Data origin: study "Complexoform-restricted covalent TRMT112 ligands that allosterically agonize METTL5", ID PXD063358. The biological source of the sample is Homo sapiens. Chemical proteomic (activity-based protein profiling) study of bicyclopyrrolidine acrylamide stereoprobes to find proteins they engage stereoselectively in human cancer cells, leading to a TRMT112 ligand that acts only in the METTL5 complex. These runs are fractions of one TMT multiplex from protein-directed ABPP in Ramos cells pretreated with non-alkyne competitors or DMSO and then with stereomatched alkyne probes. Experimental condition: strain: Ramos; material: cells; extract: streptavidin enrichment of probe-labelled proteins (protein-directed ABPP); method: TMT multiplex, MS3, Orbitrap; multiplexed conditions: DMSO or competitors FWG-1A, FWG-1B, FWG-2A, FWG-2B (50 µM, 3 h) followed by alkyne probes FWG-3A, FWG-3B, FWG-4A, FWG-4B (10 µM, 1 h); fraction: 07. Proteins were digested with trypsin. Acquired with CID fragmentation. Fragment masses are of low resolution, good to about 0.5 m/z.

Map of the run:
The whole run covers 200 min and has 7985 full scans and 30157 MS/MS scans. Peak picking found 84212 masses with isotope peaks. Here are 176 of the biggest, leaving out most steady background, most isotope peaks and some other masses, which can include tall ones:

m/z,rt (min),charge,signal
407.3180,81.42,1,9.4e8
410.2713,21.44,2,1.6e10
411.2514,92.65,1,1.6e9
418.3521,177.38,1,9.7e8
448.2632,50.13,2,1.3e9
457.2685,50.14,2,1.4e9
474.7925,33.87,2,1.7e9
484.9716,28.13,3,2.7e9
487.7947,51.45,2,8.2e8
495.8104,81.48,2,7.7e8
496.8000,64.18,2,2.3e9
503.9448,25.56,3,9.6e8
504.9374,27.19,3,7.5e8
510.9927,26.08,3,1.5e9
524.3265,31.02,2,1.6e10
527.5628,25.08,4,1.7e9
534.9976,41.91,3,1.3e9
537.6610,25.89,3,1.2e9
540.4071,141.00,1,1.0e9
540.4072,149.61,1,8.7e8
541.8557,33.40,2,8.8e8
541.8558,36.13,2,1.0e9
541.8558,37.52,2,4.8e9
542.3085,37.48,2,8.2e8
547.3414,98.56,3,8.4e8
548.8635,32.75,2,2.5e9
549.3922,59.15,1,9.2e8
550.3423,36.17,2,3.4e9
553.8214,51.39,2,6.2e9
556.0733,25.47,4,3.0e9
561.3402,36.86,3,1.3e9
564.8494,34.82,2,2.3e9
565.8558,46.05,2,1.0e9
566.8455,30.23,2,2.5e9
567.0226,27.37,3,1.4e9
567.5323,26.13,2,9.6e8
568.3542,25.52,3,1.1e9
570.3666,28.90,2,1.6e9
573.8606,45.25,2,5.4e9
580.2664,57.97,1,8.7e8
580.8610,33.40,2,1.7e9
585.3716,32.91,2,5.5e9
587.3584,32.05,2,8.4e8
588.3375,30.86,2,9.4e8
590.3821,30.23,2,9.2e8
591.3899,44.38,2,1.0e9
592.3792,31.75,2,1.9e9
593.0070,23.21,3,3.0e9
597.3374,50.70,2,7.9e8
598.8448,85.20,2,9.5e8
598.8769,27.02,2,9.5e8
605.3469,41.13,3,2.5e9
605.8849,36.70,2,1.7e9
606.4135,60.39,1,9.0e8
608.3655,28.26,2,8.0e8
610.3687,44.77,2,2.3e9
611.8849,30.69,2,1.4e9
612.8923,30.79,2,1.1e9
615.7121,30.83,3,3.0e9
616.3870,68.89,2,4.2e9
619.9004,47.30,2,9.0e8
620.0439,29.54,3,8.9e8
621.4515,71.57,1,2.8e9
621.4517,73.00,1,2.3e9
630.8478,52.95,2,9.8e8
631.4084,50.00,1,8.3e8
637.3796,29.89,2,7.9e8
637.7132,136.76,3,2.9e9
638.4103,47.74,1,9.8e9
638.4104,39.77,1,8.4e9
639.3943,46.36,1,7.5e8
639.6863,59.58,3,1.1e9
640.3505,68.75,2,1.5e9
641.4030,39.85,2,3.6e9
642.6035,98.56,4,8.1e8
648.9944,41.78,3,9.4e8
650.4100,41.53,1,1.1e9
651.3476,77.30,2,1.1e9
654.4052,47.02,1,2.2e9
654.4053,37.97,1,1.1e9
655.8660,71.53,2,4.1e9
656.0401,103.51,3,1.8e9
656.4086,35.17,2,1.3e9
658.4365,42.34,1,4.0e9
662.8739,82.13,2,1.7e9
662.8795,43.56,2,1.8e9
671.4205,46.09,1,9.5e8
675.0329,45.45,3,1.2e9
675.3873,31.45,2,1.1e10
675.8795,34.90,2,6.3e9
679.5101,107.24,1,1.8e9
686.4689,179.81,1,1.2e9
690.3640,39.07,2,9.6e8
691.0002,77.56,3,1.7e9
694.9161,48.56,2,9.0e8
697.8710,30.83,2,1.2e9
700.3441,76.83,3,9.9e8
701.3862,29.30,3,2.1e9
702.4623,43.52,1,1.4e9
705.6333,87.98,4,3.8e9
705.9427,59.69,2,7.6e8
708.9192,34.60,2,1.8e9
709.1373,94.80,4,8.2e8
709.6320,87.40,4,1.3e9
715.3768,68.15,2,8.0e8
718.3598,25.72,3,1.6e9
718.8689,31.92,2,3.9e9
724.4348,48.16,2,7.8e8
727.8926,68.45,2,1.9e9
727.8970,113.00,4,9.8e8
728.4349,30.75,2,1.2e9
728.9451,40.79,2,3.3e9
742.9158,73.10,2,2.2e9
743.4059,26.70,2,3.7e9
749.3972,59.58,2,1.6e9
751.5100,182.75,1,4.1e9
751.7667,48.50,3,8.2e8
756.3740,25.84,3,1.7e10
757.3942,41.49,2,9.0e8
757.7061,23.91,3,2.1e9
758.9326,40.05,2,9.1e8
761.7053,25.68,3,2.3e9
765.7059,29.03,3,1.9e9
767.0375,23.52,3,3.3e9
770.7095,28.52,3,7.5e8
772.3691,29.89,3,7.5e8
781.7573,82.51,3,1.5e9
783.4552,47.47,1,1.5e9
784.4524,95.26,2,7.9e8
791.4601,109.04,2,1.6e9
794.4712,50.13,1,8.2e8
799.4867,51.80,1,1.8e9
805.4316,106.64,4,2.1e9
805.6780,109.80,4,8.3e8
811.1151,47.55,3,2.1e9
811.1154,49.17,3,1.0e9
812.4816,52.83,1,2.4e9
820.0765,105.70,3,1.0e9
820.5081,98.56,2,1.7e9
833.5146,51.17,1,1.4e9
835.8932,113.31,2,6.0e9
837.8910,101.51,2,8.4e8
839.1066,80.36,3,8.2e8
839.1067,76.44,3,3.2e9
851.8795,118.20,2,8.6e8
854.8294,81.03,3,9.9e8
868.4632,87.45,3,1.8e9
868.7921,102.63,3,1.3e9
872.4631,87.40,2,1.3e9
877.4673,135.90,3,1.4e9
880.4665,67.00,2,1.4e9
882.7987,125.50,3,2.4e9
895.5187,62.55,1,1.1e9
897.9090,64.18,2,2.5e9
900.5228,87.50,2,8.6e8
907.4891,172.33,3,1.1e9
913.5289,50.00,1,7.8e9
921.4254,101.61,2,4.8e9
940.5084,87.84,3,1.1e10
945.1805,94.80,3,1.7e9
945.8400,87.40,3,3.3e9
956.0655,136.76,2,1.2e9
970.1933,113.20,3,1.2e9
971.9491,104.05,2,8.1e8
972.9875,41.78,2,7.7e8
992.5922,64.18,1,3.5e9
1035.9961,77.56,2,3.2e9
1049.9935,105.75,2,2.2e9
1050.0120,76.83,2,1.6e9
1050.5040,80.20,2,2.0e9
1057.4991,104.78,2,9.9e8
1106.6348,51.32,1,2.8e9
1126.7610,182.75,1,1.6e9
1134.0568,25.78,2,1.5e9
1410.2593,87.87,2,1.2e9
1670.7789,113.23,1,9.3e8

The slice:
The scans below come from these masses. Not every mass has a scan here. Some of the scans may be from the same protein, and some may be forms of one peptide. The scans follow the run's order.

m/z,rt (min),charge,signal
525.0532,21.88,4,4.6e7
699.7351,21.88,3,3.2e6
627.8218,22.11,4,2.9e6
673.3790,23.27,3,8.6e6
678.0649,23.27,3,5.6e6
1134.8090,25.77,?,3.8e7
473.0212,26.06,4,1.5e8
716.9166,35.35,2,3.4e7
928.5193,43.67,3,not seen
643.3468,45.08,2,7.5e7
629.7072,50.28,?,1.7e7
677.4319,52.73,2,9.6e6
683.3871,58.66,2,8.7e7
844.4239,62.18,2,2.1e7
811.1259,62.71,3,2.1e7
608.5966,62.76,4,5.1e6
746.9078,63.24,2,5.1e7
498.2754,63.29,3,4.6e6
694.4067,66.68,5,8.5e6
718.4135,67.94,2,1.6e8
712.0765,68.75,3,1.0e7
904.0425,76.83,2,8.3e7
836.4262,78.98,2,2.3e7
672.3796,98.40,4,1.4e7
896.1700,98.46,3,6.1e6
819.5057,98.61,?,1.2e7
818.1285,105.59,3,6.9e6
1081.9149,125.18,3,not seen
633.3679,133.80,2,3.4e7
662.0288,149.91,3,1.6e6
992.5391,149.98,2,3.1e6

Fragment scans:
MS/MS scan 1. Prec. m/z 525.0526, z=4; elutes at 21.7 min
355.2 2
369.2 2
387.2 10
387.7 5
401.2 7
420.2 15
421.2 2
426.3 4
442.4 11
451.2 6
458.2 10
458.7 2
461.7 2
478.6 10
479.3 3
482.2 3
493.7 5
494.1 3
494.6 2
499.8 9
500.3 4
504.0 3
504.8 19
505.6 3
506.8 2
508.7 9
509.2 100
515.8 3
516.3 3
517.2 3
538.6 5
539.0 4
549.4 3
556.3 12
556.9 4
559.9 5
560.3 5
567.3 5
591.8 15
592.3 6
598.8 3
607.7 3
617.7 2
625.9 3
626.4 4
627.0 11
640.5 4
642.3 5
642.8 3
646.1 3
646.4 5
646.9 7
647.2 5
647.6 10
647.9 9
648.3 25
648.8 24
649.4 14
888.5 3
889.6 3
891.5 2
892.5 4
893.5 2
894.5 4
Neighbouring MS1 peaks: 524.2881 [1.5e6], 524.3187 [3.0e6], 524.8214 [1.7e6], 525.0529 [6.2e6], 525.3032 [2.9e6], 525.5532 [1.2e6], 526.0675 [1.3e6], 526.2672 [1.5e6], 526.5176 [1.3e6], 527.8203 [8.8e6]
Ion assignments:
ion	m/z
y1	451.2
y2^2	442.4
y3^2	499.8
y4^2	556.3
y5^2	591.8
y6^2	648.8
y7^3	478.6
b1	420.2
b2	567.3
b5^2	458.2
b1+i	421.2
Rank 1: [TMTpro]-DM[Oxidation]PHNALDK[TMTpro]K[TMTpro]
ID confidence: 0.99

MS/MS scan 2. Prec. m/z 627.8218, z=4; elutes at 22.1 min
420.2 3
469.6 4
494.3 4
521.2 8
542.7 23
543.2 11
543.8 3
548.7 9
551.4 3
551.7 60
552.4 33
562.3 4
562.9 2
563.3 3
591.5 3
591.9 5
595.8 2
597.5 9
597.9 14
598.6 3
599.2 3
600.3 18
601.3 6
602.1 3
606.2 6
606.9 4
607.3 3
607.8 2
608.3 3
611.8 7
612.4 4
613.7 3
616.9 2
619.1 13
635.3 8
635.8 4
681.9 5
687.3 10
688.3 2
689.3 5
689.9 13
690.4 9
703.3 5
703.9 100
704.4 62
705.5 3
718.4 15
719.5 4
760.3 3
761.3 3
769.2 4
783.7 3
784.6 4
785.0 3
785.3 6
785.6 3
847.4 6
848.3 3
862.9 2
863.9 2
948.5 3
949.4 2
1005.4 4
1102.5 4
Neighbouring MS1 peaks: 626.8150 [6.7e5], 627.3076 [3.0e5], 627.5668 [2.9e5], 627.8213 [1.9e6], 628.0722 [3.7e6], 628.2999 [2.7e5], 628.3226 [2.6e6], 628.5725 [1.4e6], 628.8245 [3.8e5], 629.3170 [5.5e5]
Ion assignments:
ion	m/z
y6	600.3
y7	687.3
y8	847.4
y9	948.5
y10	1005.4
y11	1102.5
y11^2	551.7
y18^3	597.9
b4	718.4
b10^2	635.3
b11^2	703.9
a4	690.4
b7^2 or y11-18^2	542.7
y6+i	601.3
y7+i	688.3
b4+i	719.5
y8+i	848.3
y9+i	949.4
Rank 1: [TMTpro]-GNLELRPGGAHPGTC[Carbamidomethyl]SPSRPGS
ID confidence: 0.90

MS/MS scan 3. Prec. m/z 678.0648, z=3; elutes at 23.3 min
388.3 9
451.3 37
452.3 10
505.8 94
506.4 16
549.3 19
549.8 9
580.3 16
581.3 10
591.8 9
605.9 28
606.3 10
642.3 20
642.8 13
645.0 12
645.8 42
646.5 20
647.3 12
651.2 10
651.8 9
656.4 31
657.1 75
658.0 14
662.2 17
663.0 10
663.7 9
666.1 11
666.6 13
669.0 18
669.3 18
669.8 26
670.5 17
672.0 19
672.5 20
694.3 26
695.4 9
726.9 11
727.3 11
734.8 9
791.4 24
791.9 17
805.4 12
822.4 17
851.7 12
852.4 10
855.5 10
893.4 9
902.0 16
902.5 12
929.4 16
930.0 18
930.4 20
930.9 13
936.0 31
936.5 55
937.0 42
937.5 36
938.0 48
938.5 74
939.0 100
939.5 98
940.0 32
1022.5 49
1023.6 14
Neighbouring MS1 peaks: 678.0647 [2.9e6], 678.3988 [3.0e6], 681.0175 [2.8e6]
Ion assignments:
ion	m/z
y1	451.3
y2	580.3
y3	694.3
y4	822.4
y6	1022.5
b4^2	505.8
b5^2	549.3
b6^2	605.9
b7^2	669.8
b8^2	726.9
b9^2	791.4
y1+i	452.3
y3+i	695.4
y6+i	1023.6
Rank 1: [TMTpro]-TK[TMTpro]GDSIQNEK[TMTpro]
ID confidence: 0.99

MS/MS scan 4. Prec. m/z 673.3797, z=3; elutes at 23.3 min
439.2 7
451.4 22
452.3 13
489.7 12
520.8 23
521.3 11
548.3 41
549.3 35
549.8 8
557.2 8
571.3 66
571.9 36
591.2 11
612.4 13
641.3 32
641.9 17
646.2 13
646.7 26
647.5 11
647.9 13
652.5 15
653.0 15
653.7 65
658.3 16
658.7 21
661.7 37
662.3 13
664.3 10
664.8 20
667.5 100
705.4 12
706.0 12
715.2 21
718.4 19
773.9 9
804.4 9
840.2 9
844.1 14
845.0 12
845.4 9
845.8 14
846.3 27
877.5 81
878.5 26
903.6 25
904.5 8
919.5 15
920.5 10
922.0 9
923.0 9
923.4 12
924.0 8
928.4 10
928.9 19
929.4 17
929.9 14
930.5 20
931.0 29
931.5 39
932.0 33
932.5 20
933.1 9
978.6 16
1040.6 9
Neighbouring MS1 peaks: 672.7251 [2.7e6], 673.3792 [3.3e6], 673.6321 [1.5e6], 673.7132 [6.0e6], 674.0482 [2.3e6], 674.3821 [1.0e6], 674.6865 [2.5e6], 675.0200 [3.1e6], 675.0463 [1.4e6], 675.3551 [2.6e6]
Ion assignments:
ion	m/z
y1	451.4
y5	877.5
y5^2	439.2
y6	978.6
y6^2	489.7
y9^2	664.8
b5	804.4
b6	903.6
b7	1040.6
b7^2	520.8
b8^2	571.3
prec-18^3	667.5
y5+i	878.5
b6+i	904.5
Rank 1: [TMTpro]-GQSINVHTPNSQK[TMTpro]
ID confidence: 0.98

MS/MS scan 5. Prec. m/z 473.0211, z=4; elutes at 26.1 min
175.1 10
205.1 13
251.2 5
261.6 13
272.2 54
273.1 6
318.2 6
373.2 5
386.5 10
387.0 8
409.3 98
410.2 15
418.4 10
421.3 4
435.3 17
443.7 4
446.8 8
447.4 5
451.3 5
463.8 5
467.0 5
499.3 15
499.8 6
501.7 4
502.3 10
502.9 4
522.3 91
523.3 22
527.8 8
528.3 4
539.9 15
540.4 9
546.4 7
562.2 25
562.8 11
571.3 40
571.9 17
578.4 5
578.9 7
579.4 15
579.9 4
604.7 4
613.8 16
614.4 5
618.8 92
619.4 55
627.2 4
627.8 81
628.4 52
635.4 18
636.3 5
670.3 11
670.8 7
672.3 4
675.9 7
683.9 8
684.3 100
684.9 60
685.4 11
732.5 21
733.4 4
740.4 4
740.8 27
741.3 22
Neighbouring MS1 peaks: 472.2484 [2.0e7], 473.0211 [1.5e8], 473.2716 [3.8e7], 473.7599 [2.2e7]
Ion assignments:
ion	m/z
y1	175.1
y2	272.2
y3	409.3
y3^2	205.1
y4	522.3
y4^2	261.6
y5	635.4
y8^2	446.8
y10^2	579.4
y12^2	672.3
b2	546.4
b4	732.5
b5^2	435.3
b6^2	499.3
b7^2	527.8
b8^2	571.3
b9^2	627.8
b10^2	684.3
b11^2	740.8
b9-18^2	618.8
b1 or y7^2	418.4
y3+i	410.2
y4+i	523.3
y5+i	636.3
b4+i	733.4
Rank 1: [TMTpro]-LQGEHQGSLIIHPR
ID confidence: 0.99

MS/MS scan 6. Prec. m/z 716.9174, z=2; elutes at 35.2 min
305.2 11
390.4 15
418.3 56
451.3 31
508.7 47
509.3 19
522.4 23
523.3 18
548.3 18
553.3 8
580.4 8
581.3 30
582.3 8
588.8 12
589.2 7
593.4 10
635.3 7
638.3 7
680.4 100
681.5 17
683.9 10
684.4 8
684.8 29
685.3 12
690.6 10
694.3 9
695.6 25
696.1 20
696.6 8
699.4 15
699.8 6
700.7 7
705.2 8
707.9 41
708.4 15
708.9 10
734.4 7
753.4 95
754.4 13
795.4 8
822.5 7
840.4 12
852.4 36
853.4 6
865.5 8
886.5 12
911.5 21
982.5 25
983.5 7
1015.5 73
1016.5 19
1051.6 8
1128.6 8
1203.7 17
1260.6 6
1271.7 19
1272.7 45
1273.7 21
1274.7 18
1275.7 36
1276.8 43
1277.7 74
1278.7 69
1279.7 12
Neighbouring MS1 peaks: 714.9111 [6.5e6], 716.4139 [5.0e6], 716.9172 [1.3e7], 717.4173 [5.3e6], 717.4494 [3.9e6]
Ion assignments:
ion	m/z
y1	451.3
y2	522.4
y3	593.4
y4	680.4
y5	795.4
y6	852.4
y7	1015.5
y7^2	508.7
b1	418.3
b2	581.3
b3	638.3
b4	753.4
b5	840.4
b6	911.5
b7	982.5
b5-18	822.5
a1	390.4
a2	553.3
prec-18^2	707.9
b2+i	582.3
y4+i	681.5
b4+i	754.4
y6+i	853.4
b7+i	983.5
y7+i	1016.5
Rank 1: [TMTpro]-LYGDSAAK[TMTpro]
ID confidence: 0.99

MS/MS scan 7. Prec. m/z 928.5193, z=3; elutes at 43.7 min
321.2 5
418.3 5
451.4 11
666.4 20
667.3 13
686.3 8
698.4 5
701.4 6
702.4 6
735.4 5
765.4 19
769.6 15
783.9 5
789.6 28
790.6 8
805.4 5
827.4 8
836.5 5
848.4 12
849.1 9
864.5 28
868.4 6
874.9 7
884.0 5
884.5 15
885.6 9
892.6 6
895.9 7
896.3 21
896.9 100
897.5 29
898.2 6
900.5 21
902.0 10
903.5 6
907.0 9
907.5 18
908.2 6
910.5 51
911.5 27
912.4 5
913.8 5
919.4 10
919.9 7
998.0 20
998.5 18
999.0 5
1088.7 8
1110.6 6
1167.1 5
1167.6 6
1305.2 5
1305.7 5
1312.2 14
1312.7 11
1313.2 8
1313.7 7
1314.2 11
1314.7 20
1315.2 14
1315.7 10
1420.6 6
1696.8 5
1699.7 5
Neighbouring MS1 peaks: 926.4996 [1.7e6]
Ion assignments:
ion	m/z
y1	451.4
y4	789.6
y5	903.5
y7	1088.7
b3	698.4
b4	827.4
b5	884.5
b8^2	783.9
b9^2	848.4
b10^2	884.0
b12^2	998.0
b14^2	1110.6
b15^2	1167.1
y4+i	790.6
b5+i	885.6
Rank 1: [TMTpro]-TYEEGLK[TMTpro]HEANNPQLK[TMTpro]
ID confidence: 0.90

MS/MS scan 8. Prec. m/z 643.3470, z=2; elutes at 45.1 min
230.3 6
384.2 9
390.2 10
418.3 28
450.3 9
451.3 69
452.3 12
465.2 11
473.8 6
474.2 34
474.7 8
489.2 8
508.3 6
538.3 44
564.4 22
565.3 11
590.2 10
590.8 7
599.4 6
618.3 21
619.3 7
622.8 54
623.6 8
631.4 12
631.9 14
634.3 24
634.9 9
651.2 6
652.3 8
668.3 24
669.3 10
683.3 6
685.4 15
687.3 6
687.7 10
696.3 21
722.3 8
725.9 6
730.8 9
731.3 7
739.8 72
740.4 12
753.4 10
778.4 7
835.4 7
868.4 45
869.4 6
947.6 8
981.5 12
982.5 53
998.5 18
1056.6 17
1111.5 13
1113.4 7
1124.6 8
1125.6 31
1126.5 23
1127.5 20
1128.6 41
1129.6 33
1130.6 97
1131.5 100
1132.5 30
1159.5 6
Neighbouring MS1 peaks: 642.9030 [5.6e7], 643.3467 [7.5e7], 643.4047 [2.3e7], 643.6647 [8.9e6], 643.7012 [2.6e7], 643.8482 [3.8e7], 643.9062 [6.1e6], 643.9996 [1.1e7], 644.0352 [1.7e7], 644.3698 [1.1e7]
Ion assignments:
ion	m/z
y4	508.3
y5	668.3
y7	868.4
b1	418.3
b2	489.2
b3	618.3
b4	778.4
b6	998.5
b7	1111.5
y5-17	651.2
a1 or y6-18^2	390.2
prec-18^2	634.3
b3+i	619.3
y5+i	669.3
y7+i	869.4
Rank 1: [TMTpro]-LAEC[Carbamidomethyl]YGLR
ID confidence: 0.90

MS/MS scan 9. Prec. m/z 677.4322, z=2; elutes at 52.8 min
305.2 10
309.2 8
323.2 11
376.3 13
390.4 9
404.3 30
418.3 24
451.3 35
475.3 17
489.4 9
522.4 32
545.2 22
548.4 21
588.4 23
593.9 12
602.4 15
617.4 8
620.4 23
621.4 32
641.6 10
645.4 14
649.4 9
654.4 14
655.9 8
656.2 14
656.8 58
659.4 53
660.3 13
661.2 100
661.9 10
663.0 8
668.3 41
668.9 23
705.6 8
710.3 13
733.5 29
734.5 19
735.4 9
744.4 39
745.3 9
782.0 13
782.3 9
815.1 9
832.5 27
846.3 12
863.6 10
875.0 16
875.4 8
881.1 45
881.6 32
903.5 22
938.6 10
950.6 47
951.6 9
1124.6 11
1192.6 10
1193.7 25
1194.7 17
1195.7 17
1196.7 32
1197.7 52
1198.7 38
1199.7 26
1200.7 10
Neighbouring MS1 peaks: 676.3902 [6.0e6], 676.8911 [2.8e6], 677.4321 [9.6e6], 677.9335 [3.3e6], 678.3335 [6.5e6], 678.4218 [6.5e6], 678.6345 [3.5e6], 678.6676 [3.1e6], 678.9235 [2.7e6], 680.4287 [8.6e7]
Ion assignments:
ion	m/z
y1	451.3
y2	522.4
y3	621.4
y4	734.5
y5	863.6
y6	950.6
b1	404.3
b3	620.4
b4	733.5
b5	832.5
b6	903.5
b3-18	602.4
a1	376.3
prec-18^2	668.3
y4+i	735.4
y6+i	951.6
Rank 1: [TMTpro]-VSEIVAK[TMTpro]
ID confidence: 0.99

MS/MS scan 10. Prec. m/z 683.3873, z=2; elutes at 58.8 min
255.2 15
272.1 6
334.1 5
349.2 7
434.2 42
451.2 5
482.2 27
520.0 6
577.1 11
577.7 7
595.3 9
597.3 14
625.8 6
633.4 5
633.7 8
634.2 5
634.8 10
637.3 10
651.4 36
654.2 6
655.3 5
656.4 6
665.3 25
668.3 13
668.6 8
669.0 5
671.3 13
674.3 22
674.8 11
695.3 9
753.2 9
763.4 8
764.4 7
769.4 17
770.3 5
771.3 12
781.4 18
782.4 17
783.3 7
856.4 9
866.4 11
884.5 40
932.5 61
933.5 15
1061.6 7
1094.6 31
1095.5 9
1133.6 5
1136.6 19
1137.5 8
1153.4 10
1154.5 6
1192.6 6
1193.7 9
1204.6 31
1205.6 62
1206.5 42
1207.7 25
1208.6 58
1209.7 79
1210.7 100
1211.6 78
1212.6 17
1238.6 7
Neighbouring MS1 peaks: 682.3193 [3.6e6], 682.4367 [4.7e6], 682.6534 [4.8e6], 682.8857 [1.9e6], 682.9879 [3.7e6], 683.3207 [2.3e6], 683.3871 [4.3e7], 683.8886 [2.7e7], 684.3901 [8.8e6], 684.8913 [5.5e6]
Ion assignments:
ion	m/z
y2	272.1
y4	482.2
y5	595.3
y7	769.4
y8	932.5
b1	434.2
b2	597.3
b4	771.3
b5	884.5
b7	1094.6
y2-17	255.2
y6-17	665.3
b4-18	753.2
b5-18	866.4
a3	656.4
a5	856.4
prec-18^2	674.3
y7+i	770.3
y8+i	933.5
b7+i	1095.5
Rank 1: [TMTpro]-EYSSLPLPR
ID confidence: 0.99

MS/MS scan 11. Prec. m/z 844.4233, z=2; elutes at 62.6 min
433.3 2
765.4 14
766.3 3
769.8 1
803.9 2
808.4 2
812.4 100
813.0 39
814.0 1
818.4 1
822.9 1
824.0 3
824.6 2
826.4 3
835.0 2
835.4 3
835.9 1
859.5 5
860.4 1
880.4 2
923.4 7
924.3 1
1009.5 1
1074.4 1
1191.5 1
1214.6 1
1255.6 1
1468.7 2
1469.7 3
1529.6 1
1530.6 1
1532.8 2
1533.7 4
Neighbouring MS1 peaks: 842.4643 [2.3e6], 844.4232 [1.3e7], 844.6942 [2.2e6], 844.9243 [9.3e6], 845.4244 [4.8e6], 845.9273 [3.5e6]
Ion assignments:
ion	m/z
y5	765.4
b1	433.3
b4	808.4
b5	923.4
b7	1214.6
prec-18^2	835.4
y5+i	766.3
b5+i	924.3
Rank 1: [TMTpro]-QM[Oxidation]VEDYQWLR
ID confidence: 0.90

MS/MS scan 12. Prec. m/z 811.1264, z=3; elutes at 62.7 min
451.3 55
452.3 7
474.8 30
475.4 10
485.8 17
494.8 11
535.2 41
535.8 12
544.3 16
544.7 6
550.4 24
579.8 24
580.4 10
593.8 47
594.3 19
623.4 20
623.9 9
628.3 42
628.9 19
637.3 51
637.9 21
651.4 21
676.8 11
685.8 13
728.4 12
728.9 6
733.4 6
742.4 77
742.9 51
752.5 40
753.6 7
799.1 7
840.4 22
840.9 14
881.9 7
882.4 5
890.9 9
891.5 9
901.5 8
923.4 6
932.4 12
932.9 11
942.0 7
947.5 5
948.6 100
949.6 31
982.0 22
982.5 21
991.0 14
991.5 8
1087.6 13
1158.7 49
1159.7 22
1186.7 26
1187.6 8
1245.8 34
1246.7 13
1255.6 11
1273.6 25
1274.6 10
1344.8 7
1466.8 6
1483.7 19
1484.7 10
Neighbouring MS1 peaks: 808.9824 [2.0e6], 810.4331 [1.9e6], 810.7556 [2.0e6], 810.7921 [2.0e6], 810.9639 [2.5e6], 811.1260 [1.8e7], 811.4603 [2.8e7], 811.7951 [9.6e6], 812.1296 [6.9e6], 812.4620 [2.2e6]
Ion assignments:
ion	m/z
y1	451.3
y2	550.4
y3	651.4
y4	752.5
y6	948.6
y6^2	474.8
y8	1158.7
y8^2	579.8
y9	1245.8
y9^2	623.4
y10	1344.8
b6	901.5
b7^2	494.8
b8	1087.6
b8^2	544.3
b9	1186.7
b9^2	593.8
b10	1273.6
b10^2	637.3
b11^2	685.8
b12	1483.7
b12^2	742.4
b14^2	840.4
b15^2	890.9
b17^2	991.0
b10-18	1255.6
b10-18^2	628.3
b11-18^2	676.8
b12-18^2	733.4
b15-18^2	881.9
y1+i	452.3
y4+i	753.6
y6+i	949.6
y8+i	1159.7
b9+i	1187.6
y9+i	1246.7
b10+i	1274.6
b12+i	1484.7
Rank 1: [TMTpro]-EHASGDSVVSPLPVTTVK[TMTpro]
ID confidence: 0.99

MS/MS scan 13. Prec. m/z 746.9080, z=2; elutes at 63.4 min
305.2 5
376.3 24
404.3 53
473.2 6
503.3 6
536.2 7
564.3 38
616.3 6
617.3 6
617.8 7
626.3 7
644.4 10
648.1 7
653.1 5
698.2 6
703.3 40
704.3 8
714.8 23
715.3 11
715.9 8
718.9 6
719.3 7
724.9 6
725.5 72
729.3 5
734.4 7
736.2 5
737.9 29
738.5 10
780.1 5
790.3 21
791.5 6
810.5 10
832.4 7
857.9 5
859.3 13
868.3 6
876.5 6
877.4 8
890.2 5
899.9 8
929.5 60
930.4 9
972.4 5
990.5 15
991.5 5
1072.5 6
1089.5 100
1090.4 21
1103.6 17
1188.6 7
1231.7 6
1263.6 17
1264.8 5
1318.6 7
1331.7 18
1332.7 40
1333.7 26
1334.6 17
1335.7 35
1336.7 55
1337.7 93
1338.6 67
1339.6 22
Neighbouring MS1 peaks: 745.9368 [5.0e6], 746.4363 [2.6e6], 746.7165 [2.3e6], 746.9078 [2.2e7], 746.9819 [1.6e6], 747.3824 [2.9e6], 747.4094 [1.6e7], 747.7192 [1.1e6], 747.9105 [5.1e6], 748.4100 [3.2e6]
Ion assignments:
ion	m/z
y4	503.3
y5	616.3
y6	703.3
y7	832.4
y8	929.5
y9	1089.5
b1	404.3
b2	564.3
b4	790.3
b5	877.4
b6	990.5
b7	1103.6
b8	1231.7
b9	1318.6
y9-17	1072.5
a1	376.3
prec-18^2	737.9
y6+i	704.3
b4+i	791.5
y8+i	930.4
b6+i	991.5
y9+i	1090.4
Rank 1: [TMTpro]-VC[Carbamidomethyl]PESLLQSR
ID confidence: 0.99

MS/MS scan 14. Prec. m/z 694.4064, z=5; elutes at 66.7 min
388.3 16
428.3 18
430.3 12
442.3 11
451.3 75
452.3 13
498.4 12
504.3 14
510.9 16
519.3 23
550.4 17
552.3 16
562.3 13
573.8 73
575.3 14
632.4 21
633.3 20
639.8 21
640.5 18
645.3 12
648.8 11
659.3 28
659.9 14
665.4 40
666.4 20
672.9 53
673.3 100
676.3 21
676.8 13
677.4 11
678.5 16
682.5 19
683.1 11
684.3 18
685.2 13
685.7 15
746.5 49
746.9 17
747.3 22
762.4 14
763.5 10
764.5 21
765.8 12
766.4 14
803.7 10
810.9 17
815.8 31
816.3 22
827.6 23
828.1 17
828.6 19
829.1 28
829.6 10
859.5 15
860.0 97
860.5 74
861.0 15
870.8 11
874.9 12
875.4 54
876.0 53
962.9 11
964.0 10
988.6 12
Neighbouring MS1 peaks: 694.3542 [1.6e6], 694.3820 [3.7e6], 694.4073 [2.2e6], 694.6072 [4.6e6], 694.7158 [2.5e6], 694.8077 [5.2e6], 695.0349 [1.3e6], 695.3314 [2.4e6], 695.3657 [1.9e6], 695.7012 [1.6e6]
Ion assignments:
ion	m/z
y1	451.3
y9^2	860.0
y9^3	573.8
b2	519.3
b3	632.4
b4	746.5
b5	859.5
b10^2	875.4
b6 or b12^2	988.6
y1+i	452.3
Rank 1: [TMTpro]-TILNLEAK[TMTpro]EEPETIEEHK[TMTpro]K[TMTpro]
ID confidence: 0.99

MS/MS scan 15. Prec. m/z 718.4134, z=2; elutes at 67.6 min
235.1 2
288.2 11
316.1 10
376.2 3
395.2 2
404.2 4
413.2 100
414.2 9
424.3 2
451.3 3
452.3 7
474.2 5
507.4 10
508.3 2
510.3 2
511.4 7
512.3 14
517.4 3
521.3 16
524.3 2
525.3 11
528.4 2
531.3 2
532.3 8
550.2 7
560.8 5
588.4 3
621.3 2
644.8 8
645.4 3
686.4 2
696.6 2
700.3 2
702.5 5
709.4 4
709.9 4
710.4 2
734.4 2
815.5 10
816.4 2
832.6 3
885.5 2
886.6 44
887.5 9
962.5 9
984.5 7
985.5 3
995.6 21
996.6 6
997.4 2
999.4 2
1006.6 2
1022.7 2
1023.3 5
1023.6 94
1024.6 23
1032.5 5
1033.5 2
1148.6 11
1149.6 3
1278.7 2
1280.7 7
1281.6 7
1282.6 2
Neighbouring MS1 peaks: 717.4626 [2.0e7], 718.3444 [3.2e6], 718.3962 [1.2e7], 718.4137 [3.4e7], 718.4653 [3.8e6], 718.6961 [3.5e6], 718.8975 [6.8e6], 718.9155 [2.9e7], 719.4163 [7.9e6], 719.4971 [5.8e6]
Ion assignments:
ion	m/z
y3	316.1
y4	413.2
y5	550.2
y7	734.4
y10	1032.5
b1	404.2
b2	517.4
b3	588.4
b4	702.5
b5	815.5
b6	886.6
b7	1023.6
b7^2	512.3
y5-18	532.3
b7-17	1006.6
a1	376.2
a7	995.6
prec-18^2	709.4
y4+i	414.2
b5+i	816.4
b6+i	887.5
b7+i	1024.6
y10+i	1033.5
Rank 1: [TMTpro]-VLANLAHPPAE
ID confidence: 0.99

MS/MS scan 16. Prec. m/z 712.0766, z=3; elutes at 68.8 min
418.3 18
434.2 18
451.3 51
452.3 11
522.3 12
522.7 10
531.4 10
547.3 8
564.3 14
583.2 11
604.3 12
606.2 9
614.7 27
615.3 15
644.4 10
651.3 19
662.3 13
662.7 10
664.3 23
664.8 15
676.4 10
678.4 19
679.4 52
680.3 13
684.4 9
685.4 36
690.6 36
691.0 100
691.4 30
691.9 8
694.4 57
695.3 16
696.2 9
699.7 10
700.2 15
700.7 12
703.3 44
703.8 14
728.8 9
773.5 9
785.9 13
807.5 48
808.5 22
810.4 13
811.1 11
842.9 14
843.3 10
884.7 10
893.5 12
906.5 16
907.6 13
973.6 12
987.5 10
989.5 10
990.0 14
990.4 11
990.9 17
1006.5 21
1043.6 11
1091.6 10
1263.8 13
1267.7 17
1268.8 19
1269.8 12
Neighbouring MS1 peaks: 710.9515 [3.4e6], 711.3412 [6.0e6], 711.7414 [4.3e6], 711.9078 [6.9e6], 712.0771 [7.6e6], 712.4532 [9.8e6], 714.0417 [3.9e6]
Ion assignments:
ion	m/z
y1	451.3
y2	564.3
y3	678.4
y4	807.5
y5	906.5
y6	1043.6
y6^2	522.3
b3	604.3
b4	703.3
b7	1091.6
b8^2	614.7
b9^2	664.3
b10^2	728.8
b11^2	785.9
b12^2	842.9
y1-17	434.2
y2-17	547.3
b4-18	685.4
y1+i	452.3
y4+i	808.5
Rank 1: [TMTpro]-AVEVM[Oxidation]IQHVENLK[TMTpro]
ID confidence: 0.99

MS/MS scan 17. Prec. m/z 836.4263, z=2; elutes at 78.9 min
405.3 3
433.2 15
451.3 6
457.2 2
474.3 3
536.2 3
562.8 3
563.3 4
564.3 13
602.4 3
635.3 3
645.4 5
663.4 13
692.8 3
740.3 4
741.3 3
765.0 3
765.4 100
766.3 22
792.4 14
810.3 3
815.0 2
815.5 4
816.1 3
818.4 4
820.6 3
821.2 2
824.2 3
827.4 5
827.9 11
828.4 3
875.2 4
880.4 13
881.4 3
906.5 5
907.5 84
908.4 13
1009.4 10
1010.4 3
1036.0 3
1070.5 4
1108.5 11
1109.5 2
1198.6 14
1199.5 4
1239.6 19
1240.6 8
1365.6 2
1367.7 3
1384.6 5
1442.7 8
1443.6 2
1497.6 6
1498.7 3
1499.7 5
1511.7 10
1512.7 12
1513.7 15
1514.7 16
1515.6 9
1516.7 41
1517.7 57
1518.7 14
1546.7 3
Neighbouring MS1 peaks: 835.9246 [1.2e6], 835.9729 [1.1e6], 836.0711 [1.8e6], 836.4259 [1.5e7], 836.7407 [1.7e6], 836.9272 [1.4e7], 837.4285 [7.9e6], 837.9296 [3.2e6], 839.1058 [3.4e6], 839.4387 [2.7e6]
Relative to scan 11, the neutral mass is about 15.99 Da lighter. The peaks in common include that scan's b1 and y5. Shifted by that mass: that scan's b4 to 792.4, b5 to 907.5, b7 to 1198.6.
Ion assignments:
ion	m/z
y3	474.3
y4	602.4
y5	765.4
y6	880.4
y7	1009.4
y8	1108.5
y9	1239.6
b1	433.2
b2	564.3
b3	663.4
b4	792.4
b5	907.5
b6	1070.5
b7	1198.6
b8	1384.6
b9	1497.6
y3-17	457.2
b3-18	645.4
b8-17	1367.7
a1	405.3
a3	635.3
prec-18^2	827.4
y5+i	766.3
y6+i	881.4
b5+i	908.4
y7+i	1010.4
y8+i	1109.5
b7+i	1199.5
y9+i	1240.6
b9+i	1498.7
Rank 1: [TMTpro]-QMVEDYQWLR
ID confidence: 0.99

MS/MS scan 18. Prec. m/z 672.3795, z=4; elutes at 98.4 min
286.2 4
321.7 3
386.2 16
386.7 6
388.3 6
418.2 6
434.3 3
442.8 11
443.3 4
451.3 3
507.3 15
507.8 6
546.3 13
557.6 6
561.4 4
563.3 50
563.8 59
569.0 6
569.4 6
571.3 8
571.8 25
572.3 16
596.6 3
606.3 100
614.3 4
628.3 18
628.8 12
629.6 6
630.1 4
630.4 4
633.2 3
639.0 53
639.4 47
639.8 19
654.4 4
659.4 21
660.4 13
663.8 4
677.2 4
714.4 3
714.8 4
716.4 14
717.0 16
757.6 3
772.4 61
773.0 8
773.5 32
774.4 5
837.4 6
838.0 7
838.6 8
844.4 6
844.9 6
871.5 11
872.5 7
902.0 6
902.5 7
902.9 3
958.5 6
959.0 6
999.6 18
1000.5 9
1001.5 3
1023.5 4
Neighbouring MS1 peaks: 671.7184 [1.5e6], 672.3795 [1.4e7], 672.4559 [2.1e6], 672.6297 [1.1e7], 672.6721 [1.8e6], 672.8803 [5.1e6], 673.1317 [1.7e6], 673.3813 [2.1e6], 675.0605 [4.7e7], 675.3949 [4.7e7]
Ion assignments:
ion	m/z
y3	418.2
y4	546.3
y5	659.4
y6	772.4
y7	871.5
y8	999.6
y9^2	716.4
y10^2	773.0
y12^2	902.0
b1	434.3
b2	571.3
b4^2	386.2
b5^2	442.8
b6^2	507.3
b7^2	571.8
b8^2	628.3
b9^3	563.8
b10^3	606.3
b11^3	639.0
a3	614.3
y7+i	872.5
y8+i	1000.5
Rank 1: [TMTpro]-EHAELEELK[TMTpro]QVLLQNER
ID confidence: 0.99

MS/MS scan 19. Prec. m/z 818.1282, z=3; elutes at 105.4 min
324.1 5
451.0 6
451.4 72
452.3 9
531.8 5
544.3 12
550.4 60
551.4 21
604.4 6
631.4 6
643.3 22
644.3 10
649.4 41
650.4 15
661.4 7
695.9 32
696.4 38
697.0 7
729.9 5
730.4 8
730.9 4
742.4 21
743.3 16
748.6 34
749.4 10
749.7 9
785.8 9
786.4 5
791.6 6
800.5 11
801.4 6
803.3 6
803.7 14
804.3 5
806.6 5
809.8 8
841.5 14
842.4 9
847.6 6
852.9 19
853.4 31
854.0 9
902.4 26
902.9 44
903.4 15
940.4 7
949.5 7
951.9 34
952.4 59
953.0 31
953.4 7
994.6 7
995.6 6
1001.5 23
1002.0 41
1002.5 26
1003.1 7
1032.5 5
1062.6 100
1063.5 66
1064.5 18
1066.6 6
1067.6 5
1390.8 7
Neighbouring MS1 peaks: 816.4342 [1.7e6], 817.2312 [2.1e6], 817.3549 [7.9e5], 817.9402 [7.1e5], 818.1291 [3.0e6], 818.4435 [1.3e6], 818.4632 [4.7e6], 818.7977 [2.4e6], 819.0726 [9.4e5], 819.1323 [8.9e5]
Ion assignments:
ion	m/z
y1	451.4
y2	550.4
y3	649.4
y4	748.6
y5	847.6
y10	1390.8
y10^2	696.4
b3	661.4
b5	949.5
b6	1062.6
b11^2	803.7
b12^2	853.4
b13^2	902.9
b14^2	952.4
b15^2	1002.0
y3-18	631.4
b3-18	643.3
y1+i	452.3
y2+i	551.4
b3-18+i	644.3
y3+i	650.4
y4+i	749.4
b6+i	1063.5
Rank 1: [TMTpro]-NELC[Carbamidomethyl]QLPPEGYVVVVK[TMTpro]
ID confidence: 0.99

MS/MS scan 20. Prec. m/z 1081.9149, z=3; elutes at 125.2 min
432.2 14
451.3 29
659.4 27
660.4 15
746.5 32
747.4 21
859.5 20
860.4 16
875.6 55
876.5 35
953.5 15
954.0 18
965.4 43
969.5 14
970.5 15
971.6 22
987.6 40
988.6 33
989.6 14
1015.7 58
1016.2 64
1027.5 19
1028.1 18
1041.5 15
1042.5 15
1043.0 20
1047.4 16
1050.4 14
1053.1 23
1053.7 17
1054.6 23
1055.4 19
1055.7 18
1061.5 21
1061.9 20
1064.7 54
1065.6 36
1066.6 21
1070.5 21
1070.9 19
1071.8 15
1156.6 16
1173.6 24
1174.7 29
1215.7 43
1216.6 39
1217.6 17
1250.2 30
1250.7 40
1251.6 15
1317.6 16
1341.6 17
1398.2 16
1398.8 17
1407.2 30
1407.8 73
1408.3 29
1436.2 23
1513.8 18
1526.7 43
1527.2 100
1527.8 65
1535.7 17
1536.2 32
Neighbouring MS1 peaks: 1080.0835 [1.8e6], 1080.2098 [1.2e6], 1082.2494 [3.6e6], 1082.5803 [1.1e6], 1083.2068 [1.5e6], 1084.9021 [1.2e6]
Ion assignments:
ion	m/z
y4	432.2
y8	859.5
y9	987.6
y11	1173.6
b5	875.6
b8	1215.7
y9-18	969.5
y6 or b3	659.4
y7 or b4	746.5
b15-18^2 or y9-17	970.5
b5+i	876.5
b8+i	1216.6
Rank 1: [TMTpro]-LLQSEPENPSLQETSLSVQLSNLGTVR
ID confidence: 0.90

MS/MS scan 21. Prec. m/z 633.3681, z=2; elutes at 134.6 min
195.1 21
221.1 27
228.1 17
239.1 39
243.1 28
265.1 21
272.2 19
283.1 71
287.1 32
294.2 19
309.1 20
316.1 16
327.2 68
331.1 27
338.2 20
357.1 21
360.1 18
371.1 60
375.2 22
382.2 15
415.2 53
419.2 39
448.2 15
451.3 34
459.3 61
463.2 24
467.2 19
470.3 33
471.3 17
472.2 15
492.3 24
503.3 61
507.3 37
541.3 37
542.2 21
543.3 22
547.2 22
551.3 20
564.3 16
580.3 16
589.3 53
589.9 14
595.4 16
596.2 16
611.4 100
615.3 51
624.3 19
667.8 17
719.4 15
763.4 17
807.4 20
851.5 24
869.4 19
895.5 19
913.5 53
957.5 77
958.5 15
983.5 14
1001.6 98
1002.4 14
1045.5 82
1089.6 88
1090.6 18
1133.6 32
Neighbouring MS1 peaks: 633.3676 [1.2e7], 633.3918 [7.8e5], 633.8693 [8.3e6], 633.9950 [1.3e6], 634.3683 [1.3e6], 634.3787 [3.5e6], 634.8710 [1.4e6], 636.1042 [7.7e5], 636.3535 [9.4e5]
Ion assignments: -
Rank 1: unassigned

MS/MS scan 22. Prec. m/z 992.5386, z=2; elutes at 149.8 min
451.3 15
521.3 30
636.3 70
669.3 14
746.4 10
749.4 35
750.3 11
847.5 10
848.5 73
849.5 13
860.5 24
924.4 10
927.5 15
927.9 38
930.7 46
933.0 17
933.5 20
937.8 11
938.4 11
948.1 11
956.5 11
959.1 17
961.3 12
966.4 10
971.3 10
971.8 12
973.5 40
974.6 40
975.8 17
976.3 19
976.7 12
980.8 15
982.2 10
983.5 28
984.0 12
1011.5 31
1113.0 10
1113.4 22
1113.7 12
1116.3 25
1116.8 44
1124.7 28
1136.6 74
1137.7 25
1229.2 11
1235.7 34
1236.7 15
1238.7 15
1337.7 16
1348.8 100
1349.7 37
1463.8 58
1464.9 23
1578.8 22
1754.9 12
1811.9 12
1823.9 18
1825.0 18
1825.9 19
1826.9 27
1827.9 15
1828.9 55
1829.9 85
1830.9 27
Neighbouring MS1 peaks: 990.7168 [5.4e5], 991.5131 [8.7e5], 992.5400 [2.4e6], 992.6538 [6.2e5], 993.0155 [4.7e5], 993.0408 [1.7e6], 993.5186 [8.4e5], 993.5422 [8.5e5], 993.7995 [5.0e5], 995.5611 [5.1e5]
Ion assignments:
ion	m/z
y6	746.4
y7	860.5
y8	973.5
y9	1136.6
y10	1235.7
y11	1348.8
y12	1463.8
y13	1578.8
b2	521.3
b3	636.3
b4	749.4
b5	848.5
b6	1011.5
b7	1124.7
b8	1238.7
b9	1337.7
y8-17	956.5
b4+i	750.3
b5+i	849.5
y9+i	1137.7
y10+i	1236.7
y11+i	1349.7
y12+i	1464.9
Rank 1: [TMTpro]-TDDLVYLNVMELVR
ID confidence: 0.99

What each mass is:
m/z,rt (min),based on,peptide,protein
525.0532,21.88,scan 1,[TMTpro]-DM[Oxidation]PHNALDK[TMTpro]K[TMTpro],PTK2B
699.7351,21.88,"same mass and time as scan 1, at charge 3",[TMTpro]-DM[Oxidation]PHNALDK[TMTpro]K[TMTpro],PTK2B
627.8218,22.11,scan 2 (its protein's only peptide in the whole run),[TMTpro]-GNLELRPGGAHPGTC[Carbamidomethyl]SPSRPGS,CDK5RAP2 (rests on one peptide)
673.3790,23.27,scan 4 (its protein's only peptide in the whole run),[TMTpro]-GQSINVHTPNSQK[TMTpro],VRK2 (rests on one peptide)
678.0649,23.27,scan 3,[TMTpro]-TK[TMTpro]GDSIQNEK[TMTpro],BRCA1
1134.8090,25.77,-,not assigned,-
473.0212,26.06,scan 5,[TMTpro]-LQGEHQGSLIIHPR,PTK2B
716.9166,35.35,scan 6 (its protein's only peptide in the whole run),[TMTpro]-LYGDSAAK[TMTpro],GEMIN8 (rests on one peptide)
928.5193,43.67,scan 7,[TMTpro]-TYEEGLK[TMTpro]HEANNPQLK[TMTpro],STIP1
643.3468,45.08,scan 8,[TMTpro]-LAEC[Carbamidomethyl]YGLR,PTK2B
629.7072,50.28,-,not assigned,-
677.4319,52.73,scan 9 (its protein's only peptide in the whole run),[TMTpro]-VSEIVAK[TMTpro],HSPA4L (rests on one peptide)
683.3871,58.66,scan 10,[TMTpro]-EYSSLPLPR,IRAG2
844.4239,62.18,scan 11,[TMTpro]-QM[Oxidation]VEDYQWLR,PTK2B
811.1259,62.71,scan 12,[TMTpro]-EHASGDSVVSPLPVTTVK[TMTpro],IRAG2
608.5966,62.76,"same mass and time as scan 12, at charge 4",[TMTpro]-EHASGDSVVSPLPVTTVK[TMTpro],IRAG2
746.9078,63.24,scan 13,[TMTpro]-VC[Carbamidomethyl]PESLLQSR,IRAG2
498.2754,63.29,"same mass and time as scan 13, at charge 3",[TMTpro]-VC[Carbamidomethyl]PESLLQSR,IRAG2
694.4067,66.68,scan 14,[TMTpro]-TILNLEAK[TMTpro]EEPETIEEHK[TMTpro]K[TMTpro],IRAG2
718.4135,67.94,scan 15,[TMTpro]-VLANLAHPPAE,PTK2B
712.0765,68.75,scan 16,[TMTpro]-AVEVM[Oxidation]IQHVENLK[TMTpro],IRAG2
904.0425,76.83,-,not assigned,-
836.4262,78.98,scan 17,[TMTpro]-QMVEDYQWLR,PTK2B
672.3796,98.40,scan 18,[TMTpro]-EHAELEELK[TMTpro]QVLLQNER,IRAG2
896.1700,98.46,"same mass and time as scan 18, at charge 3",[TMTpro]-EHAELEELK[TMTpro]QVLLQNER,IRAG2
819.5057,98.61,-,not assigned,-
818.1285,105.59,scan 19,[TMTpro]-NELC[Carbamidomethyl]QLPPEGYVVVVK[TMTpro],PTK2B
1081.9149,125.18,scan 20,[TMTpro]-LLQSEPENPSLQETSLSVQLSNLGTVR,BRCA1
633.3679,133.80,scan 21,not assigned,-
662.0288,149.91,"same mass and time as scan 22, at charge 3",[TMTpro]-TDDLVYLNVMELVR,PTK2B
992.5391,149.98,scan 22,[TMTpro]-TDDLVYLNVMELVR,PTK2B

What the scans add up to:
- Scans 1, 5, 8, 11, 15, 17, 19 and 22: 7 peptides of Protein-tyrosine kinase 2-beta (PTK2B, Q14289). These scans cover residues 86-93, 189-198, 354-367, 814-823, 876-889, 896-911 and 999-1009 of its 1009 residues.
- Scans 3 and 20: 2 peptides of Breast cancer type 1 susceptibility protein (BRCA1, P38398). These scans cover residues 137-163 and 557-566 of its 1863 residues.
- Scans 10, 12, 13, 14, 16 and 18: 6 peptides of Inositol 1,4,5-triphosphate receptor associated 2 (IRAG2, Q12912). These scans cover residues 71-89, 157-193, 310-322 and 328-344 of its 555 residues.